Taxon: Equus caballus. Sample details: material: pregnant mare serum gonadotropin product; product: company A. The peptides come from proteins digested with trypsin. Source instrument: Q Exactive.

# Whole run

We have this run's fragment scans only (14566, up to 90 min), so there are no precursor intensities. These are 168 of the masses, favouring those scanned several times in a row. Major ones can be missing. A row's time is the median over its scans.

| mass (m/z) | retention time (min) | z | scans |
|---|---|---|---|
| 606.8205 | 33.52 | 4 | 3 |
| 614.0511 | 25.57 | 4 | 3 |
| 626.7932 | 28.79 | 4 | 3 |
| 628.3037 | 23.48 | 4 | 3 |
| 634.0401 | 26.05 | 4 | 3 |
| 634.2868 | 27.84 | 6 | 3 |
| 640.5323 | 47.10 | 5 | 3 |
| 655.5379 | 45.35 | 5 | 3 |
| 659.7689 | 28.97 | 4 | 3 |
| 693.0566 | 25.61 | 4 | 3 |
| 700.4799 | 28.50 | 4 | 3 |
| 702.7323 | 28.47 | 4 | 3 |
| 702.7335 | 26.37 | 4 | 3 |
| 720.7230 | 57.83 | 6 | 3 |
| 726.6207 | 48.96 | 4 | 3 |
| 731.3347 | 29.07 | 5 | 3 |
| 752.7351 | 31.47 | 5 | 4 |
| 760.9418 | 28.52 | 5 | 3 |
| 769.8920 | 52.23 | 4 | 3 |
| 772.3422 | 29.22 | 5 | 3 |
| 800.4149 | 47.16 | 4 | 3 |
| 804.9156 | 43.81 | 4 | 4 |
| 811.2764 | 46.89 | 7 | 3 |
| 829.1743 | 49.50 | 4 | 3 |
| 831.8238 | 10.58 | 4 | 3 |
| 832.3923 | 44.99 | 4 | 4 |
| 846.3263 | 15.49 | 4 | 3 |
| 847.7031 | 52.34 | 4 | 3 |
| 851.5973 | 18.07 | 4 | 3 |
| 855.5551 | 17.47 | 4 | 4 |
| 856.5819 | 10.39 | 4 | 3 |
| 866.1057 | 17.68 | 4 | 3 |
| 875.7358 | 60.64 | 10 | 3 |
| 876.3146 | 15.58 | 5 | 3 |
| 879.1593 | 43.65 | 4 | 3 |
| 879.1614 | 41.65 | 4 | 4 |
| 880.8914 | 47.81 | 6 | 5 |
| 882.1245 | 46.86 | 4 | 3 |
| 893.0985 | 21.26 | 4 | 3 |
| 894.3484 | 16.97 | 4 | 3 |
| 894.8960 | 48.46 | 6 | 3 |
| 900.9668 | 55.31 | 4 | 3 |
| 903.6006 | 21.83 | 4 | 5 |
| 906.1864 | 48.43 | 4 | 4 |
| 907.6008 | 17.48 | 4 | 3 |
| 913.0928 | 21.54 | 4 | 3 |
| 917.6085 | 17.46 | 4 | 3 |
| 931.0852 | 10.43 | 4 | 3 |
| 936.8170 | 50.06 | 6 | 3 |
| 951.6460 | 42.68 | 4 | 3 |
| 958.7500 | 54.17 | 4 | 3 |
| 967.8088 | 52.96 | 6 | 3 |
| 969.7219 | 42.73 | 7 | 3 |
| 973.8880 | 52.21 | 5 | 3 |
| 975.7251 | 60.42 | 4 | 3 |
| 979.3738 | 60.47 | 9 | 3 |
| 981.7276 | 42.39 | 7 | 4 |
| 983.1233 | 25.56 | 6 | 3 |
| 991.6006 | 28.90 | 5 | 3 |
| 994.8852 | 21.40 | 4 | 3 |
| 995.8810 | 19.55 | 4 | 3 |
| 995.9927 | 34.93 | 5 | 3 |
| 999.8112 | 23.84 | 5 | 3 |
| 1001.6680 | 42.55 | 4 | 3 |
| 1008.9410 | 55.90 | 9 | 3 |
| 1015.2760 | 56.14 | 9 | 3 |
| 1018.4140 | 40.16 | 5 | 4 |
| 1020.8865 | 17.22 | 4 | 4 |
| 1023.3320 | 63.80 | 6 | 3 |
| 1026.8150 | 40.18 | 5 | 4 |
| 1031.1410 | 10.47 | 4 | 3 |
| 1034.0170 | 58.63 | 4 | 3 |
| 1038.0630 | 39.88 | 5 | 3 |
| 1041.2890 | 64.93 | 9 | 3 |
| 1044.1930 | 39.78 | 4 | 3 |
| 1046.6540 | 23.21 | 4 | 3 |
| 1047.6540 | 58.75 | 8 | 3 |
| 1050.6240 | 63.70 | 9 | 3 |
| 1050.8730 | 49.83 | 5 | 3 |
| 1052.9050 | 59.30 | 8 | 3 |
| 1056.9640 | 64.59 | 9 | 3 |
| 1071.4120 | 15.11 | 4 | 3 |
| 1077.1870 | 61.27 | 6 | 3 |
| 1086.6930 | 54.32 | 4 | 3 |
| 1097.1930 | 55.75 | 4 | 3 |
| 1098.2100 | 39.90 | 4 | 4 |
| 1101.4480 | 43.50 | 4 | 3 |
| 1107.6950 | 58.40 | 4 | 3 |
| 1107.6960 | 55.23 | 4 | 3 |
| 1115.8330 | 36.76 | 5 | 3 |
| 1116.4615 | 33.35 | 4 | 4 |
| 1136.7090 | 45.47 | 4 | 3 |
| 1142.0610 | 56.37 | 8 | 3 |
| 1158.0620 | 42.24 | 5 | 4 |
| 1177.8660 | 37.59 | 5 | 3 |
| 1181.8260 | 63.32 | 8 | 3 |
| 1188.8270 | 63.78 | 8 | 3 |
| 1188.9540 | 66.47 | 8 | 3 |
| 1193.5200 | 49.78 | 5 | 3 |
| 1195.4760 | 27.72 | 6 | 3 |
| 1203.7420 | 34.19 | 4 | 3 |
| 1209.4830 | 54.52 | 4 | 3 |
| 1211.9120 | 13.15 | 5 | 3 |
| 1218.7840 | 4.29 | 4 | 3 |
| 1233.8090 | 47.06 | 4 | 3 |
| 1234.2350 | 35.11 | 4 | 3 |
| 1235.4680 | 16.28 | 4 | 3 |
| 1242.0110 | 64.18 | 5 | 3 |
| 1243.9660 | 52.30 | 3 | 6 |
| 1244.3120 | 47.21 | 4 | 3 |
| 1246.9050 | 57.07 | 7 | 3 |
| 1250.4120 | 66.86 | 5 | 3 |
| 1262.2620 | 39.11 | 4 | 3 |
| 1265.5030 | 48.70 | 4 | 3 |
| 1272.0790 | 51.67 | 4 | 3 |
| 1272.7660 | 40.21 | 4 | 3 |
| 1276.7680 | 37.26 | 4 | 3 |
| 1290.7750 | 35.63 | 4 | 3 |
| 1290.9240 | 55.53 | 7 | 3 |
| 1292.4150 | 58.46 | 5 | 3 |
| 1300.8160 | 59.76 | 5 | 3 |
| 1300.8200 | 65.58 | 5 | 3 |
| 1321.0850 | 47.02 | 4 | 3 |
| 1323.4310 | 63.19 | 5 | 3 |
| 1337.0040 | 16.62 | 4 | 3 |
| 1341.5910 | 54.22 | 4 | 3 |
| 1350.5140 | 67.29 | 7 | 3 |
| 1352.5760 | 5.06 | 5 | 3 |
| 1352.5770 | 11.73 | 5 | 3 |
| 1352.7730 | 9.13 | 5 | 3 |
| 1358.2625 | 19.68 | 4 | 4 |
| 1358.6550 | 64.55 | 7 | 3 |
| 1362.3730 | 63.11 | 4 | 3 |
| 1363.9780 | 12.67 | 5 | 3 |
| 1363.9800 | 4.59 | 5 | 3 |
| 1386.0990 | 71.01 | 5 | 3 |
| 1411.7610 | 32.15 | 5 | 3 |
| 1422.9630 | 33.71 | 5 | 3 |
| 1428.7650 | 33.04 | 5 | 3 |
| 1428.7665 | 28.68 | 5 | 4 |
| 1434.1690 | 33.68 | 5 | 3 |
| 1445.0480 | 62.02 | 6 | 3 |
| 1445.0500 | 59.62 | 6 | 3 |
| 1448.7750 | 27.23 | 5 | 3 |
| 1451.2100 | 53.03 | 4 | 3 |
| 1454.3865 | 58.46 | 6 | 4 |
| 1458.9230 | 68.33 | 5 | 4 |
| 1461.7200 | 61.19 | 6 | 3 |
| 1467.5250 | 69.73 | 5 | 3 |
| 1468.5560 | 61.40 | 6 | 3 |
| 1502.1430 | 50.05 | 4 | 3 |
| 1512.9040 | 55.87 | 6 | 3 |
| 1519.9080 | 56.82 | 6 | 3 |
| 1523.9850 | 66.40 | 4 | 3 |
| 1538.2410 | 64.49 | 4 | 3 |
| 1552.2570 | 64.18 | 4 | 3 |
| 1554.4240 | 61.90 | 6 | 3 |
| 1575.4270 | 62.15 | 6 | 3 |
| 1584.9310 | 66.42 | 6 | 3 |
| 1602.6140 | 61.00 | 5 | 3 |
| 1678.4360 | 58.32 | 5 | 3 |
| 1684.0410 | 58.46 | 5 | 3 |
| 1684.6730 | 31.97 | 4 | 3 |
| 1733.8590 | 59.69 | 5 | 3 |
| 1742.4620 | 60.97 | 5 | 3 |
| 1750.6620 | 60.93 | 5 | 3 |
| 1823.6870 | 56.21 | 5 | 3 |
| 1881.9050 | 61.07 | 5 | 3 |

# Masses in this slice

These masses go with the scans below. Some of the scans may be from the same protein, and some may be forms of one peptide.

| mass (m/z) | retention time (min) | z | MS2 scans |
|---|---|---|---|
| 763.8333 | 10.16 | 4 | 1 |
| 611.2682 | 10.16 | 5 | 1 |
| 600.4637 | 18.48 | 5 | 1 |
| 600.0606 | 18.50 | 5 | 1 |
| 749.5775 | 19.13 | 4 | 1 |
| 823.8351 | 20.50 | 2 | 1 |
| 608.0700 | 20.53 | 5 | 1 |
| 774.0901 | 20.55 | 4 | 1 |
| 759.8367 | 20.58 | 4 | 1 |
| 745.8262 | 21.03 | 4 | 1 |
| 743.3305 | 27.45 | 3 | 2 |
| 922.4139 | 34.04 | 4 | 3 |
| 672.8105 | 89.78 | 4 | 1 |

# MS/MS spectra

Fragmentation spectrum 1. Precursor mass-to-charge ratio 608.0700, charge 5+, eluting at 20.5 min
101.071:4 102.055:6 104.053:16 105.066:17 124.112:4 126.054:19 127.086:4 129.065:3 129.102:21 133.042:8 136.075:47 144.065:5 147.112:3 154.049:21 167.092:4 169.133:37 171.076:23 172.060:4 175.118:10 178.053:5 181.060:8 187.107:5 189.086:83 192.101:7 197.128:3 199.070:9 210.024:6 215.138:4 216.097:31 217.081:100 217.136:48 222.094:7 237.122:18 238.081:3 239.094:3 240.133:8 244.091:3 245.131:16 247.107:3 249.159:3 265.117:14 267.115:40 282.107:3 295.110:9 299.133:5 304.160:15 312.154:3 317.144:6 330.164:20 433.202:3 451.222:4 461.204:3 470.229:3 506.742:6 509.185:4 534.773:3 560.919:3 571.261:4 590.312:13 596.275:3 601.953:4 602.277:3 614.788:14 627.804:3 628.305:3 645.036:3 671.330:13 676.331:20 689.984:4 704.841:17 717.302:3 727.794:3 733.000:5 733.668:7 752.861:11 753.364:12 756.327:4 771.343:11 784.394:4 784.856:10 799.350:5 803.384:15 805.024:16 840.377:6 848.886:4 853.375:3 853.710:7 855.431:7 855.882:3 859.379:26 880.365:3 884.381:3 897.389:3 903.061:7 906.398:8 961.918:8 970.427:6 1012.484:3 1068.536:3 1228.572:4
Interpretation: SEIMYTDEKQDQC[+57.0215]GPLEKQH[+57.0215]EEER (leaning) or SEIMYTDEKQDQC[+57.0215]GPLEKQHE[+57.0215]EER (doubtful)
Peak identities for the leading candidate: Q immonium = 101.071, E immonium = 102.055, M immonium = 104.053, C(cam) immonium = 133.042, Y immonium = 136.075, y1 = 175.118, a2 = 189.086, b2-H2O = 199.070, QD-CO internal = 216.097, b2 = 217.081, IM-CO internal = 217.136, YT-CO internal = 237.122, QD internal = 244.091, IM internal = 245.131, YT-H2O internal = 247.107, YT internal = 265.117, MY-CO internal = 267.115, MY internal = 295.110, y2 = 304.160, b3-H2O = 312.154, b3 = 330.164, y3 = 433.202, y10 3+ = 451.222, b4 = 461.204, y11 3+ = 470.229, y7 2+ = 506.742, YTDE internal = 509.185, y8 2+ = 571.261, y9 2+ = 627.804, y9 2+ iso1 = 628.305, y10 2+ = 676.331, y16 3+ = 689.984, y11 2+ = 704.841, y17 3+ = 733.000, y5 = 756.327, y18 3+ = 771.343, y12 2+ = 784.856, y19 3+ = 805.024, y13-NH3 2+ = 840.377, y13 2+ = 848.886, y20 3+ = 859.379, y6 = 884.381, y14-H2O 2+ = 897.389, y21 3+ = 903.061, y14 2+ = 906.398, y15-NH3 2+ = 961.918, y15 2+ = 970.427, y7 = 1012.484

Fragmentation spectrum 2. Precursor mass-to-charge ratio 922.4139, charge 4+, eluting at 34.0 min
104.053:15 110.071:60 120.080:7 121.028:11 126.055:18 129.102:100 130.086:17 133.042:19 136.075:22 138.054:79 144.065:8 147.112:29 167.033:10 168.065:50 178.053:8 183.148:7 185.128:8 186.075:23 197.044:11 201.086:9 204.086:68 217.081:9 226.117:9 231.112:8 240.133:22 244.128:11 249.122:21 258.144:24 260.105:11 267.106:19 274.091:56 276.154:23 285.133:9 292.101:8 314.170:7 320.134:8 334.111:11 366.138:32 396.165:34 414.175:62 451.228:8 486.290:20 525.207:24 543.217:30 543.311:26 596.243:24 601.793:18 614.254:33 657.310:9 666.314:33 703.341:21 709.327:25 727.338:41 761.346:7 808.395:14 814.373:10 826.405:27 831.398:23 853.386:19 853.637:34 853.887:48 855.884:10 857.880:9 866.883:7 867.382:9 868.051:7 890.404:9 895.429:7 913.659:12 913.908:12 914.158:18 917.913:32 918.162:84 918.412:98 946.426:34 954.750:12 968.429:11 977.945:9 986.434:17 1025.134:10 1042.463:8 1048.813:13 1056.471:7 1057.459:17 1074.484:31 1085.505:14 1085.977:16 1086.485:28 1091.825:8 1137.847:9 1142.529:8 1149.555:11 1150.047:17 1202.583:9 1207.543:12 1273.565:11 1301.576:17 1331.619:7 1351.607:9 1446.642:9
Interpretation: EFHEAIVC[+57.0215]VGMDKSEIMYTDEKQDQC[+57.0215]GPLEK (confident)
Peak identities: M immonium = 104.053, H immonium = 110.071, F immonium = 120.080, y1-H2O = 129.102, y1-NH3 = 130.086, C(cam) immonium = 133.042, Y immonium = 136.075, y1 = 147.112, AI internal = 185.128, EA internal = 201.086, SE internal = 217.081, DK internal = 244.128, a2 = 249.122, y2-H2O = 258.144, VC[+57.0215] internal = 260.105, HE internal = 267.106, y2 = 276.154, FH internal = 285.133, EAI internal = 314.170, b3-H2O = 396.165, b3 = 414.175, HEAI internal = 451.228, y4 = 486.290, b4-H2O = 525.207, b4 = 543.217, y5 = 543.311, b5-H2O = 596.243, y10 2+ = 601.793, b5 = 614.254, y11-H2O 2+ = 657.310, y11 2+ = 666.314, y6 = 703.341, b6-H2O = 709.327, b6 = 727.338, b7-H2O = 808.395, y7-NH3 = 814.373, b7 = 826.405, y7 = 831.398, y29 4+ = 853.386, y29 4+ iso1 = 853.637, y29 4+ iso2 = 853.887, y14 2+ = 855.884, b15-H2O 2+ = 857.880, b15 2+ = 866.883, b15 2+ iso1 = 867.382, y22 3+ = 868.051, parent-H2O 4+ = 917.913, parent-NH3 4+ = 918.162, parent-NH3 4+ iso1 = 918.412, y8 = 946.426, b8-H2O = 968.429, y16 2+ = 977.945, b8 = 986.434, y26 3+ = 1025.134, y17 2+ = 1042.463, y27 3+ = 1048.813, y9-H2O = 1056.471, y9-NH3 = 1057.459, y9 = 1074.484, b9 = 1085.505, y18 2+ = 1085.977, y18 2+ iso1 = 1086.485, y28 3+ = 1091.825, b10 = 1142.529, y10 = 1202.583, y20 2+ = 1207.543, b11 = 1273.565, y22 2+ = 1301.576, y11 = 1331.619, y12 = 1446.642

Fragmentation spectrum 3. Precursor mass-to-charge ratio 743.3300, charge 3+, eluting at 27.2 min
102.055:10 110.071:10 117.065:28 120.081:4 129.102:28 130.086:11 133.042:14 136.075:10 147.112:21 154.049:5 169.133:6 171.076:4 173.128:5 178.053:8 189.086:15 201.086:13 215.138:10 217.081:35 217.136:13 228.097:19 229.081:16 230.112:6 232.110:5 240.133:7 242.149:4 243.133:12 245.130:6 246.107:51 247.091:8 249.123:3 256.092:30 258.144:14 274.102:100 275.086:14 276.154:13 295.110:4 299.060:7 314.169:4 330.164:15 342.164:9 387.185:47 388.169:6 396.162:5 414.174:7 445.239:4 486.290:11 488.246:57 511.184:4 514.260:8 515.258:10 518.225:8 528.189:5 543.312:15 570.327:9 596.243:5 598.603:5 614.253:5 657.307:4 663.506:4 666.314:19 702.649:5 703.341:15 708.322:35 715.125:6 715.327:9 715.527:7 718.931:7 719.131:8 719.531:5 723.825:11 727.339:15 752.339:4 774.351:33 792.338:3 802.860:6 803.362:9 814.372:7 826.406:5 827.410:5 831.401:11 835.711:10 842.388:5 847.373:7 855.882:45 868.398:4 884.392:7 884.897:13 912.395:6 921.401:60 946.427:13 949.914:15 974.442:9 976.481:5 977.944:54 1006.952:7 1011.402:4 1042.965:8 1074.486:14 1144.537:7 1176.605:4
Against scan 2, this peptide measures about 1458.66 Da lighter. Shared peaks include scan 2's y5, y6, y7, y8, y9, y11 2+, y14 2+ and y16 2+.
Interpretation: [+57.0215]-SEIMYTDEKQDQC[+57.0215]GPLEK (leaning) or SE[+57.0215]IMYTDEKQDQC[+57.0215]GPLEK (doubtful)
Peak identities for the leading candidate: E immonium = 102.055, a1 = 117.065, y1-H2O = 129.102, y1-NH3 = 130.086, C(cam) immonium = 133.042, Y immonium = 136.075, y1 = 147.112, TD-CO internal = 189.086, EI-CO internal = 215.138, TD internal = 217.081, IM-CO internal = 217.136, EI internal = 243.133, IM internal = 245.130, a2 = 246.107, b2-H2O = 256.092, y2-H2O = 258.144, b2 = 274.102, y2 = 276.154, MY internal = 295.110, b3 = 387.185, y4 = 486.290, MYTD internal = 511.184, b4 = 518.225, y5 = 543.312, y11-H2O 2+ = 657.307, y11 2+ = 666.314, y6 = 703.341, y12 2+ = 723.825, y13 2+ = 774.351, y7-NH3 = 814.372, y7 = 831.401, y14-NH3 2+ = 847.373, y14 2+ = 855.882, y15-H2O 2+ = 912.395, y15 2+ = 921.401, y8 = 946.427, y16 2+ = 977.944, y9 = 1074.486

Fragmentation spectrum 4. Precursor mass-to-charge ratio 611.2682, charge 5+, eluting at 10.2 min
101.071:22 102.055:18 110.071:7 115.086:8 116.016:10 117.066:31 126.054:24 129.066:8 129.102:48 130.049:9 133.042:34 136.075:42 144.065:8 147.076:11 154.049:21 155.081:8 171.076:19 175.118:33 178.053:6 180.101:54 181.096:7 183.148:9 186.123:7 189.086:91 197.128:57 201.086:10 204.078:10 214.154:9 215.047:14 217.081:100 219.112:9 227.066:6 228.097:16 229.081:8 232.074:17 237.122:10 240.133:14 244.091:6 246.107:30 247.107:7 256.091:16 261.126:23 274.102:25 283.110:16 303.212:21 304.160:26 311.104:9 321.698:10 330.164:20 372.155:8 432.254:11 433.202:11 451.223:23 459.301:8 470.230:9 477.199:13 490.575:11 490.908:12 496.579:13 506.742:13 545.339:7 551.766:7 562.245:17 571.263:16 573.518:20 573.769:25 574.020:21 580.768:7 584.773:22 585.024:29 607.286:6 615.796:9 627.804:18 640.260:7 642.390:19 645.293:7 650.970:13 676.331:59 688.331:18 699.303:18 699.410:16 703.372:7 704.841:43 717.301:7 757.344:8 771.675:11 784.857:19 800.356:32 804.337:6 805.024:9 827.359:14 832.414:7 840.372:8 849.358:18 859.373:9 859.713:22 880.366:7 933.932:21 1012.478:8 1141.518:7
Interpretation: SEIM[+15.9949]YTDEKQDQC[+57.0215]GPLEK[+57.0215]QHEEER (fairly confident)
Peak identities: Q immonium = 101.071, E immonium = 102.055, H immonium = 110.071, C(cam) immonium = 133.042, Y immonium = 136.075, y1 = 175.118, a2 = 189.086, b2 = 217.081, y2 = 304.160, b3 = 330.164, y3 = 433.202, y10 3+ = 451.223, y11 3+ = 470.230, b4 = 477.199, y7 2+ = 506.742, y4 = 562.245, y8 2+ = 571.263, y9 2+ = 627.804, b5 = 640.260, y10 2+ = 676.331, y5 = 699.303, y11 2+ = 704.841, y12 2+ = 784.857, y19 3+ = 805.024, y6 = 827.359, y13-NH3 2+ = 840.372, y20 3+ = 859.373, y20 3+ iso1 = 859.713, y7 = 1012.478, y8 = 1141.518

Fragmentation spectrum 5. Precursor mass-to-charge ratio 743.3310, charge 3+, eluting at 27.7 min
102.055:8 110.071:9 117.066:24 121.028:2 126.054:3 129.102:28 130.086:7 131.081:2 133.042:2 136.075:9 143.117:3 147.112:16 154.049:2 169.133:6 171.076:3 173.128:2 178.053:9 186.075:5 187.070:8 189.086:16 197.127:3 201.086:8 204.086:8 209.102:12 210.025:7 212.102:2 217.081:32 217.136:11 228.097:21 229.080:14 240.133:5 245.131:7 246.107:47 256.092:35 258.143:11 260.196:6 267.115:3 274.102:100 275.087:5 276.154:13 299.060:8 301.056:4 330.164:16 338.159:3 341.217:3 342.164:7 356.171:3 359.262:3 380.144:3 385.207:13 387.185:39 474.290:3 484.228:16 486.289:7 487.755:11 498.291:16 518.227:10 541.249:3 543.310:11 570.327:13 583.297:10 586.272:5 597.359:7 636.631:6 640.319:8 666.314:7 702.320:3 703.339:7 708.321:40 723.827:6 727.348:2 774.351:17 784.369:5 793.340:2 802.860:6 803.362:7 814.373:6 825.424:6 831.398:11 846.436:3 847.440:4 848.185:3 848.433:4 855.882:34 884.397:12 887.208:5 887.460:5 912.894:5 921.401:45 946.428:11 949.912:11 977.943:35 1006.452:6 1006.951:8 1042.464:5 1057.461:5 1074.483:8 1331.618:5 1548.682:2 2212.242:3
Against scan 2, this peptide measures about 1458.66 Da lighter. Recurring here: scan 2's y7, y8, y9, y11, y11 2+, y14 2+, y16 2+ and y17 2+.
Interpretation: [+57.0215]-SEIMYTDEKQDQC[+57.0215]GPLEK (fairly confident)
Peak identities: E immonium = 102.055, a1 = 117.066, y1-H2O = 129.102, y1-NH3 = 130.086, C(cam) immonium = 133.042, Y immonium = 136.075, y1 = 147.112, TD-CO internal = 189.086, TD internal = 217.081, IM-CO internal = 217.136, IM internal = 245.131, a2 = 246.107, b2-H2O = 256.092, y2-H2O = 258.143, b2 = 274.102, y2 = 276.154, YTD internal = 380.144, b3 = 387.185, y4 = 486.289, b4 = 518.227, y5 = 543.310, y11 2+ = 666.314, y6 = 703.339, y12 2+ = 723.827, y13 2+ = 774.351, y7-NH3 = 814.373, y7 = 831.398, y14 2+ = 855.882, y15-NH3 2+ = 912.894, y15 2+ = 921.401, y8 = 946.428, y16 2+ = 977.943, y17 2+ = 1042.464, y9-NH3 = 1057.461, y9 = 1074.483, y11 = 1331.618

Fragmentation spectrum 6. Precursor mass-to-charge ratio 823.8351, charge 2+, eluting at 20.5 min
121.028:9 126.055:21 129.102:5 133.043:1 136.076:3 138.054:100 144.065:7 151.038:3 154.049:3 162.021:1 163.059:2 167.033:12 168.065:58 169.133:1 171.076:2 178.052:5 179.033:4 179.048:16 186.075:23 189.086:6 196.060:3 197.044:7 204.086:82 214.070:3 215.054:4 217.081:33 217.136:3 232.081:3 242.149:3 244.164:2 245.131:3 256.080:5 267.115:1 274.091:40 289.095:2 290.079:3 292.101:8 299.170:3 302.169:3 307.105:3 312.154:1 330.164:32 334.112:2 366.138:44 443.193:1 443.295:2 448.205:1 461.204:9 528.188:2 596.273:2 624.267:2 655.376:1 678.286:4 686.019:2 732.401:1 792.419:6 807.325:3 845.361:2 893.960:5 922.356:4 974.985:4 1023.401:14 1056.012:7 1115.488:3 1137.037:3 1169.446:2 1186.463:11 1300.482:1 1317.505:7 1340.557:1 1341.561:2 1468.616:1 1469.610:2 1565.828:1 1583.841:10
Interpretation: SEIMYTDEKQDQC[+57.0215] (confident)
Peak identities: C(cam) immonium = 133.043, Y immonium = 136.076, y1 = 179.048, a2 = 189.086, b2 = 217.081, y2-H2O = 289.095, y2-NH3 = 290.079, a3 = 302.169, y2 = 307.105, b3-H2O = 312.154, b3 = 330.164, b4-H2O = 443.193, b4 = 461.204, a5 = 596.273, b5 = 624.267, y5 = 678.286, y6 = 807.325, y7 = 922.356, y8 = 1023.401, y9-NH3 = 1169.446, y9 = 1186.463, y10-NH3 = 1300.482, y10 = 1317.505, b11 = 1340.557, b12 = 1468.616

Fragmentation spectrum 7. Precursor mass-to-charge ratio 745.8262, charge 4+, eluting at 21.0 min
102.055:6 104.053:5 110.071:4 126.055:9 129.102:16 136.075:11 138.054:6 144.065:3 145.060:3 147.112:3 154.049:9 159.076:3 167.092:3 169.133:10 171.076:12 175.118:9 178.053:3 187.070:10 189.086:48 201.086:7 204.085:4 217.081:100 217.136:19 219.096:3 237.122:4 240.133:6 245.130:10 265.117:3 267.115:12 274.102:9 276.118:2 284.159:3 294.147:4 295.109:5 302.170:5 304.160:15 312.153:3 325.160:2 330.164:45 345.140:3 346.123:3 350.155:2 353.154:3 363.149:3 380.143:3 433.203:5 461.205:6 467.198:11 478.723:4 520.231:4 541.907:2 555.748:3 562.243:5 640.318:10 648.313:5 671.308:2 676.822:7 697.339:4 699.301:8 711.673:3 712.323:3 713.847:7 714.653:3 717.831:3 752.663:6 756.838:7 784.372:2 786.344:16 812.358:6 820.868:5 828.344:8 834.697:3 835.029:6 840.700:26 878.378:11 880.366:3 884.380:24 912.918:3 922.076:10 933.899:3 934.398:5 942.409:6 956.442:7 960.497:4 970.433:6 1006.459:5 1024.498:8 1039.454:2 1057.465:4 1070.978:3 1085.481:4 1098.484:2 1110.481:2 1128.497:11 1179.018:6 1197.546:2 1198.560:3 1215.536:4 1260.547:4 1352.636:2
Against scan 4, this peptide measures about 72.03 Da lighter. Shared peaks include that scan's b2, b3, y1, y2, y3, y4 and y5.
Interpretation: SEIMYTDEKQDQC[+57.0215]GPLEKQ[+0.9840]HEEER (confident)
Peak identities: E immonium = 102.055, M immonium = 104.053, H immonium = 110.071, Y immonium = 136.075, y1 = 175.118, a2 = 189.086, b2 = 217.081, IM-CO internal = 217.136, YT-CO internal = 237.122, IM internal = 245.130, YT internal = 265.117, MY-CO internal = 267.115, MY internal = 295.109, a3 = 302.170, y2 = 304.160, b3-H2O = 312.153, b3 = 330.164, TDE internal = 346.123, y5 2+ = 350.155, YTD internal = 380.143, y3 = 433.203, b4 = 461.205, y7 2+ = 478.723, y4 = 562.243, y10 2+ = 648.313, y16 3+ = 671.308, y11 2+ = 676.822, y5 = 699.301, y18 3+ = 752.663, y12 2+ = 756.838, y19 3+ = 786.344, y13-NH3 2+ = 812.358, y13 2+ = 820.868, y6 = 828.344, y20 3+ = 840.700, y14 2+ = 878.378, y21 3+ = 884.380, y22 3+ = 922.076, y15-NH3 2+ = 933.899, y15-NH3 2+ iso1 = 934.398, y15 2+ = 942.409, y7 = 956.442, y16 2+ = 1006.459, y17 2+ = 1070.978, y8 = 1085.481, y18 2+ = 1128.497, y19 2+ = 1179.018, y9 = 1198.560, y20 2+ = 1260.547, y11 = 1352.636

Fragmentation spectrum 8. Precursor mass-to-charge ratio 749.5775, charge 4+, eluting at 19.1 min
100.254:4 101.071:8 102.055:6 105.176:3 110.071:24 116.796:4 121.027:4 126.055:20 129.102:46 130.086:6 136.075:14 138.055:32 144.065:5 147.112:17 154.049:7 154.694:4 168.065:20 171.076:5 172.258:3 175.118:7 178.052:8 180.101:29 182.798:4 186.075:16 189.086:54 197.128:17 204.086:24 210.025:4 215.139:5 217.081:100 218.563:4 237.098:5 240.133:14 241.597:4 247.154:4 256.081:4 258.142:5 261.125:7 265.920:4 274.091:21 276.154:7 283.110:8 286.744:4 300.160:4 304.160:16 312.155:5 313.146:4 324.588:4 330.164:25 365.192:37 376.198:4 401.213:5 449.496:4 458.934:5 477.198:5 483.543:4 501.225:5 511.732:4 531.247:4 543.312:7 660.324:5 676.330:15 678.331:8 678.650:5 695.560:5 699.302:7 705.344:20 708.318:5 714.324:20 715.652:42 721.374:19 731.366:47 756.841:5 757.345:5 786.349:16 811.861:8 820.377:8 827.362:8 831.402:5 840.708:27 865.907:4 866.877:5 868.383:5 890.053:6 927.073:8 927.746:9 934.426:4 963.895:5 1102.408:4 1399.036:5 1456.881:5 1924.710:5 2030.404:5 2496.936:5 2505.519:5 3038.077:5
Against scan 4, this peptide measures about 57.02 Da lighter. Shared peaks include that scan's b2, b3, b4, y1, y2, y5 and y6. Shifted by that mass, divided by the ion's charge: that scan's y11 2+ to 676.330.
Interpretation: SEIM[+15.9949]YTDEKQDQC[+57.0215]GPLEKQHEEER (fairly confident)
Peak identities: Q immonium = 101.071, E immonium = 102.055, H immonium = 110.071, Y immonium = 136.075, y1 = 175.118, a2 = 189.086, b2 = 217.081, y2 = 304.160, b3-H2O = 312.155, b3 = 330.164, b4 = 477.198, DEKQ internal = 501.225, y11 2+ = 676.330, y22 4+ = 695.560, y5 = 699.302, y13-NH3 2+ = 811.861, y13 2+ = 820.377, y6 = 827.362, y22 3+ = 927.073

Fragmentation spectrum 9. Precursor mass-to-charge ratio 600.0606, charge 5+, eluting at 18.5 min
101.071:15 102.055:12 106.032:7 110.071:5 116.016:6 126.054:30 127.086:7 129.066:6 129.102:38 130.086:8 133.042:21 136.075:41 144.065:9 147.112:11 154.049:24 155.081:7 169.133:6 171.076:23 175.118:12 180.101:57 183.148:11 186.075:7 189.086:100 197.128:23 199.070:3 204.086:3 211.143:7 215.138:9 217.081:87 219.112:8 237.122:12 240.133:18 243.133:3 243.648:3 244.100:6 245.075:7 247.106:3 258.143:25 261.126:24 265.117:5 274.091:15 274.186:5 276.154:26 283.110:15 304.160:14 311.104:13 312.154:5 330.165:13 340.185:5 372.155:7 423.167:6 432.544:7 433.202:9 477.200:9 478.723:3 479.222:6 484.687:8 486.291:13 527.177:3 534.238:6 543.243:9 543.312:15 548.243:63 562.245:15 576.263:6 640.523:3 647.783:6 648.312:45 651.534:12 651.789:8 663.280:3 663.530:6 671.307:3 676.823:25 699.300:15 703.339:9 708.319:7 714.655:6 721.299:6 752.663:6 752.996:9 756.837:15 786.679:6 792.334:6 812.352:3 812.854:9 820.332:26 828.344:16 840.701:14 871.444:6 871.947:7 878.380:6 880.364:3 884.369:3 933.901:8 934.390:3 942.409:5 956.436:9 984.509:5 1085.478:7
Against scan 8, this peptide measures about 0.99 Da heavier. The peaks in common include that scan's b2, b3, b4, y1, y2 and y5. Shifted by that mass, divided by the ion's charge: that scan's y6 to 828.344, y11 2+ to 676.823.
Interpretation: SEIM[+15.9949]YTDEKQDQC[+57.0215]GPLEKQ[+0.9840]HEEER (confident)
Peak identities: Q immonium = 101.071, E immonium = 102.055, H immonium = 110.071, GP-CO internal = 127.086, C(cam) immonium = 133.042, Y immonium = 136.075, GP internal = 155.081, y1 = 175.118, PL-CO internal = 183.148, a2 = 189.086, b2-H2O = 199.070, PL internal = 211.143, EI-CO internal = 215.138, b2 = 217.081, YT-CO internal = 237.122, EK-H2O internal = 240.133, EI internal = 243.133, DE internal = 245.075, YT-H2O internal = 247.106, EK internal = 258.143, IM[+15.9949] internal = 261.126, YT internal = 265.117, M[+15.9949]Y-CO internal = 283.110, y2 = 304.160, M[+15.9949]Y internal = 311.104, b3-H2O = 312.154, b3 = 330.165, PLE internal = 340.185, y10 3+ = 432.544, y3 = 433.202, b4 = 477.200, y7 2+ = 478.723, M[+15.9949]YTD internal = 527.177, y8-H2O 2+ = 534.238, y8 2+ = 543.243, y4 = 562.245, b5-CH4SO = 576.263, y10 2+ = 648.312, y16 3+ = 671.307, y11 2+ = 676.823, y5 = 699.300, y18 3+ = 752.663, y18 3+ iso1 = 752.996, y12 2+ = 756.837, b7-CH4SO = 792.334, b20 3+ = 812.352, y6 = 828.344, y20 3+ = 840.701, y14 2+ = 878.380, y15-NH3 2+ = 933.901, y15 2+ = 942.409, y7 = 956.436, y8 = 1085.478

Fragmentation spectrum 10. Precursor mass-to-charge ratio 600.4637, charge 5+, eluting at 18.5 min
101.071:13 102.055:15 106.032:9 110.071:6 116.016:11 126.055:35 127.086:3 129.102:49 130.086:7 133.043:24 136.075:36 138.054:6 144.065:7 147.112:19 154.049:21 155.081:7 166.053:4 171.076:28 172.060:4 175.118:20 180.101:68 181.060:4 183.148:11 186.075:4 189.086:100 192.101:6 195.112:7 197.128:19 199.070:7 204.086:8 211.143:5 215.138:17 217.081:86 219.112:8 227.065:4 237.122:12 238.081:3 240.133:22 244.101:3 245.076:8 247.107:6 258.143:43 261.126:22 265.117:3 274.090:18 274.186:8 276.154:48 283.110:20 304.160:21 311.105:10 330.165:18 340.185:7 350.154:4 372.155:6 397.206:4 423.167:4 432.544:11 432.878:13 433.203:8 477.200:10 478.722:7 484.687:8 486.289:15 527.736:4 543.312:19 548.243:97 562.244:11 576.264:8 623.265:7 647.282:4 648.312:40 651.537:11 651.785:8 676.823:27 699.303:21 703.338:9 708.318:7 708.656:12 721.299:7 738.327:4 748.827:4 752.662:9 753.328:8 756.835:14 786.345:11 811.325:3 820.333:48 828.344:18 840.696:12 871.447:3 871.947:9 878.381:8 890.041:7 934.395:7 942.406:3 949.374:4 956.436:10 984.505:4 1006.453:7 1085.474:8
Interpretation: SEIM[+15.9949]YTDEKQDQC[+57.0215]GPLEKQ[+0.9840]HEEER at M+2 (fairly confident)
Peak identities: Q immonium = 101.071, E immonium = 102.055, H immonium = 110.071, GP-CO internal = 127.086, C(cam) immonium = 133.043, Y immonium = 136.075, GP internal = 155.081, y1 = 175.118, PL-CO internal = 183.148, a2 = 189.086, b2-H2O = 199.070, PL internal = 211.143, b2 = 217.081, DE-H2O internal = 227.065, YT-CO internal = 237.122, EK-H2O internal = 240.133, DE internal = 245.076, YT-H2O internal = 247.107, EK internal = 258.143, IM[+15.9949] internal = 261.126, YT internal = 265.117, M[+15.9949]Y-CO internal = 283.110, y2 = 304.160, M[+15.9949]Y internal = 311.105, b3 = 330.165, PLE internal = 340.185, y5 2+ = 350.154, GPLE internal = 397.206, y10 3+ = 432.544, y10 3+ iso1 = 432.878, y3 = 433.203, b4 = 477.200, y7 2+ = 478.722, y4 = 562.244, b5-CH4SO = 576.264, y10 2+ = 648.312, y11 2+ = 676.823, y5 = 699.303, y18 3+ = 752.662, y12 2+ = 756.835, y19 3+ = 786.345, y6-NH3 = 811.325, y6 = 828.344, y20 3+ = 840.696, y14 2+ = 878.381, y15 2+ = 942.406, y7 = 956.436, y16 2+ = 1006.453, y8 = 1085.474

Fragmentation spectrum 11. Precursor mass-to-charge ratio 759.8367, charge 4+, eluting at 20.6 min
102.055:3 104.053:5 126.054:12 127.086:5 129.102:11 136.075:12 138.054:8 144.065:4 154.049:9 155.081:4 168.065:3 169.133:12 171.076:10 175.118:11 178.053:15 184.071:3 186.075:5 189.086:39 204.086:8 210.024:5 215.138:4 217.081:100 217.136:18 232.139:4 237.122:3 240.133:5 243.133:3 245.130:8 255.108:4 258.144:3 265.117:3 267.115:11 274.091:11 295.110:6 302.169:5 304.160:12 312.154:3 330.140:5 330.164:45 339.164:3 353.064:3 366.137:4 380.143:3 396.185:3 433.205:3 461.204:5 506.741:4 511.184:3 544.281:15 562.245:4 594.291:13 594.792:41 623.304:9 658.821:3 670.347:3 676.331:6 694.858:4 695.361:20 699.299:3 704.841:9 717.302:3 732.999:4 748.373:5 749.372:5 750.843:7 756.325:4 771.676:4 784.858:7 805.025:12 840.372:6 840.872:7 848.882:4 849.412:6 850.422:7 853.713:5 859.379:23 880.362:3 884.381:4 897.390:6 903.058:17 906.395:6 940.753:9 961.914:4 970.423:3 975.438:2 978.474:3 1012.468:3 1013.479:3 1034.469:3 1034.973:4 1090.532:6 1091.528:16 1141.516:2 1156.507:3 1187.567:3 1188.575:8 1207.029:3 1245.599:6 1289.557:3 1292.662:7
Against scan 4, this peptide measures about 15.99 Da lighter. Shared peaks include that scan's y7, y7 2+, y8, y10 2+, y11 2+, y12 2+, y19 3+ and y20 3+. Shifted by that mass: that scan's b4 to 461.204.
Interpretation: SEIMYTDEKQDQC[+57.0215]GPLEKQH[+57.0215]EEER (leaning)
Peak identities: E immonium = 102.055, M immonium = 104.053, GP-CO internal = 127.086, Y immonium = 136.075, GP internal = 155.081, y1 = 175.118, a2 = 189.086, EI-CO internal = 215.138, b2 = 217.081, IM-CO internal = 217.136, YT-CO internal = 237.122, EK-H2O internal = 240.133, EI internal = 243.133, IM internal = 245.130, EK internal = 258.144, YT internal = 265.117, MY-CO internal = 267.115, MY internal = 295.110, a3 = 302.169, y2 = 304.160, b3-H2O = 312.154, b3 = 330.164, YTD internal = 380.143, y3 = 433.205, b4 = 461.204, y7 2+ = 506.741, MYTD internal = 511.184, y4 = 562.245, y10 2+ = 676.331, y11 2+ = 704.841, y17 3+ = 732.999, y5 = 756.325, y12 2+ = 784.858, y19 3+ = 805.025, y13-NH3 2+ = 840.372, y13-NH3 2+ iso1 = 840.872, y13 2+ = 848.882, y20 3+ = 859.379, y6 = 884.381, y14-H2O 2+ = 897.390, y21 3+ = 903.058, y14 2+ = 906.395, y22 3+ = 940.753, y15-NH3 2+ = 961.914, y15 2+ = 970.423, y7 = 1012.468, y7 iso1 = 1013.479, y16 2+ = 1034.469, y16 2+ iso1 = 1034.973, y8 = 1141.516, y18 2+ = 1156.507, y19 2+ = 1207.029

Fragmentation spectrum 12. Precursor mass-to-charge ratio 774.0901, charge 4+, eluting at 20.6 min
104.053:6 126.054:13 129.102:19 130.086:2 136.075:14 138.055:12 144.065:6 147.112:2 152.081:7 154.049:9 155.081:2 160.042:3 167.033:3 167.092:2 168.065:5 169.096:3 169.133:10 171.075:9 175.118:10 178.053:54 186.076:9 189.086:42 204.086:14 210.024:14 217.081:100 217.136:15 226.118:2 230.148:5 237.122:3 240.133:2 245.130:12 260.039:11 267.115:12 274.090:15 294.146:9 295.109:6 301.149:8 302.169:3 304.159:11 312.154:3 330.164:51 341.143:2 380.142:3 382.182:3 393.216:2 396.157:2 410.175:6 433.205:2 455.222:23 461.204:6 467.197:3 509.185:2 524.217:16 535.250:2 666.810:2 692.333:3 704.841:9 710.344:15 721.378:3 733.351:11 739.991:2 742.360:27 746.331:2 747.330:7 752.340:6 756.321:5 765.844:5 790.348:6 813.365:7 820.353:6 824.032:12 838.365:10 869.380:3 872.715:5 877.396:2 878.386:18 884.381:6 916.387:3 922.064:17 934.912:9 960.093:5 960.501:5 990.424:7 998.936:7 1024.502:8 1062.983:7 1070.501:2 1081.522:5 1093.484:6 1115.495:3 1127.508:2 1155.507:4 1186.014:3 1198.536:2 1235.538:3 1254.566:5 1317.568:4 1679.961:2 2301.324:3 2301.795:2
Relative to scan 4, the neutral mass is about 41.03 Da heavier. Recurring here: that scan's b2, b3, y1, y2 and y3.
Interpretation: SEIMYTDEKQDQC[+57.0215]GPLEK[+114.0317]QHEEER (leaning)
Peak identities: M immonium = 104.053, Y immonium = 136.075, GP internal = 155.081, y1 = 175.118, a2 = 189.086, b2 = 217.081, IM-CO internal = 217.136, IM internal = 245.130, MY-CO internal = 267.115, MY internal = 295.109, a3 = 302.169, y2 = 304.159, b3-H2O = 312.154, b3 = 330.164, YTD internal = 380.142, MYT internal = 396.157, y3 = 433.205, b4 = 461.204, YTDE internal = 509.185, y7 2+ = 535.250, y10 2+ = 704.841, y11 2+ = 733.351, b18 3+ = 756.321, y18 3+ = 790.348, y12 2+ = 813.365, y19 3+ = 824.032, y13 2+ = 877.396, y20 3+ = 878.386, y21 3+ = 922.064, y14 2+ = 934.912, y15-NH3 2+ = 990.424, y15 2+ = 998.936, y16 2+ = 1062.983, y17 2+ = 1127.508, y8 = 1198.536, y19 2+ = 1235.538

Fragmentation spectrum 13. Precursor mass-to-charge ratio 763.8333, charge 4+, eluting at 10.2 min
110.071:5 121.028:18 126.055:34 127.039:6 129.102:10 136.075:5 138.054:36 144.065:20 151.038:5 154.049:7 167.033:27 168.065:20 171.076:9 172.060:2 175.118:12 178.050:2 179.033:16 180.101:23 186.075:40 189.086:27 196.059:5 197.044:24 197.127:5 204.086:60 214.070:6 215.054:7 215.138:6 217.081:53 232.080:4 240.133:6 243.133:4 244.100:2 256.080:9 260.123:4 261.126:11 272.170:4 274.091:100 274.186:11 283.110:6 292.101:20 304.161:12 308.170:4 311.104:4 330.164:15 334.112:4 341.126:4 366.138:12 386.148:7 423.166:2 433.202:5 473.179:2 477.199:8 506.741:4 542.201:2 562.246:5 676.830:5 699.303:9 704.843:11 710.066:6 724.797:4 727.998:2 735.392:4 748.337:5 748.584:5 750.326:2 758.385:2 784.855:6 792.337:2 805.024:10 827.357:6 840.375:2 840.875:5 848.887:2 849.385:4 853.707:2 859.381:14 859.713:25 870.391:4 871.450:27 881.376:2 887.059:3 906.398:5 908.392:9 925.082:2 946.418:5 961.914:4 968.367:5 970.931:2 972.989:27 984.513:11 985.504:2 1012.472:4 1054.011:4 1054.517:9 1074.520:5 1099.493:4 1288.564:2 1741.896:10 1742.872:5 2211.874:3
The same neutral mass as scan 4, at another charge and at about the same time. Recurring here: that scan's y5, y6, y7, y7 2+, y11 2+, y12 2+, y19 3+ and y20 3+.
Interpretation: SEIM[+15.9949]YTDEKQDQC[+57.0215]GPLEK[+57.0215]QHEEER (fairly confident)
Peak identities: H immonium = 110.071, Y immonium = 136.075, y1 = 175.118, a2 = 189.086, b2 = 217.081, y2 = 304.161, b3 = 330.164, y3 = 433.202, b4 = 477.199, y7 2+ = 506.741, y4 = 562.246, y5 = 699.303, y11 2+ = 704.843, y12 2+ = 784.855, b7-CH4SO = 792.337, y19 3+ = 805.024, y6 = 827.357, y13-NH3 2+ = 840.375, y13 2+ = 848.887, y20 3+ = 859.381, y20 3+ iso1 = 859.713, y14 2+ = 906.398, y21 3+ = 908.392, y15-NH3 2+ = 961.914, y7 = 1012.472, y20 2+ = 1288.564

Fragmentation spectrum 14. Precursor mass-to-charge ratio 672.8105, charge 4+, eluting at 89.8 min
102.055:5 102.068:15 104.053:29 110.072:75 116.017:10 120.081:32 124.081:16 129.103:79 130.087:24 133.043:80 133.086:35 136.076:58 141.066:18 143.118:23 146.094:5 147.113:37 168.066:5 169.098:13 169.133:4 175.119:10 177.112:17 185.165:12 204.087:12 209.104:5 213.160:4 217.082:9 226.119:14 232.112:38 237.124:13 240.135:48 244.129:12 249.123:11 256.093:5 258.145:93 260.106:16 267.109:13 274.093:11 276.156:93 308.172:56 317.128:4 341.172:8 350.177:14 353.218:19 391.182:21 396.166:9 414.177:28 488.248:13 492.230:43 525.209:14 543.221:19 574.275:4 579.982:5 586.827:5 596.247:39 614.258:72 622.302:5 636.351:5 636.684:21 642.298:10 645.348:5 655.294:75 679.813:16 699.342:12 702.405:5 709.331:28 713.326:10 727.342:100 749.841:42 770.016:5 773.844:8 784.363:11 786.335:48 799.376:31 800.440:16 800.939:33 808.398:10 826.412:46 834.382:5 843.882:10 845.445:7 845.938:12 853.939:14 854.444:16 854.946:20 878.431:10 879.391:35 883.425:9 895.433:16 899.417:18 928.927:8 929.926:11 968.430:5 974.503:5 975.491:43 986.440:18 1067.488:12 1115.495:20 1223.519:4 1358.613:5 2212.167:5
Interpretation: unidentified

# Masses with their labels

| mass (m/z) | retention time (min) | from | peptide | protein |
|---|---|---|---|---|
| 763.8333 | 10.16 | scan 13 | SEIM[+15.9949]YTDEKQDQC[+57.0215]GPLEK[+57.0215]QHEEER | Lipocalin/cytosolic fatty-acid binding domain-containing protein (A0A9L0RPN5) |
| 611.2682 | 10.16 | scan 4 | SEIM[+15.9949]YTDEKQDQC[+57.0215]GPLEK[+57.0215]QHEEER | Lipocalin/cytosolic fatty-acid binding domain-containing protein (A0A9L0RPN5) |
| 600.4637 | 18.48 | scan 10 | SEIM[+15.9949]YTDEKQDQC[+57.0215]GPLEKQ[+0.9840]HEEER at M+2 | Lipocalin/cytosolic fatty-acid binding domain-containing protein (A0A9L0RPN5) |
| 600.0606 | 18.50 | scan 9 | SEIM[+15.9949]YTDEKQDQC[+57.0215]GPLEKQ[+0.9840]HEEER | Lipocalin/cytosolic fatty-acid binding domain-containing protein (A0A9L0RPN5) |
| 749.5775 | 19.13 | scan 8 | SEIM[+15.9949]YTDEKQDQC[+57.0215]GPLEKQHEEER | Lipocalin/cytosolic fatty-acid binding domain-containing protein (A0A9L0RPN5) |
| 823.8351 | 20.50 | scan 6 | SEIMYTDEKQDQC[+57.0215] | Lipocalin/cytosolic fatty-acid binding domain-containing protein (A0A9L0RPN5) |
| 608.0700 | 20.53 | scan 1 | SEIMYTDEKQDQC[+57.0215]GPLEKQH[+57.0215]EEER (uncertain) | Lipocalin/cytosolic fatty-acid binding domain-containing protein (A0A9L0RPN5), if the peptide is right |
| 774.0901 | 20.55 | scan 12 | SEIMYTDEKQDQC[+57.0215]GPLEK[+114.0317]QHEEER (uncertain) | Lipocalin/cytosolic fatty-acid binding domain-containing protein (A0A9L0RPN5), if the peptide is right |
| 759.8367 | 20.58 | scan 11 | SEIMYTDEKQDQC[+57.0215]GPLEKQH[+57.0215]EEER (uncertain) | Lipocalin/cytosolic fatty-acid binding domain-containing protein (A0A9L0RPN5), if the peptide is right |
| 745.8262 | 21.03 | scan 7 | SEIMYTDEKQDQC[+57.0215]GPLEKQ[+0.9840]HEEER | Lipocalin/cytosolic fatty-acid binding domain-containing protein (A0A9L0RPN5) |
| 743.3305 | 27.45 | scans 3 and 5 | [+57.0215]-SEIMYTDEKQDQC[+57.0215]GPLEK | Lipocalin/cytosolic fatty-acid binding domain-containing protein (A0A9L0RPN5) |
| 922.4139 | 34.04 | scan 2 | EFHEAIVC[+57.0215]VGMDKSEIMYTDEKQDQC[+57.0215]GPLEK | Lipocalin/cytosolic fatty-acid binding domain-containing protein (A0A9L0RPN5) |
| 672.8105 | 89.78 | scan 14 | not assigned | - |

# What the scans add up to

- Scans 2, 4, 5, 6, 7, 8, 9, 10 and 13: 4 peptides of Lipocalin/cytosolic fatty-acid binding domain-containing protein (LOC100050100, A0A9L0RPN5). These scans cover residues 158-194 of its 201 residues. Scans 1, 3, 11 and 12 may belong here too.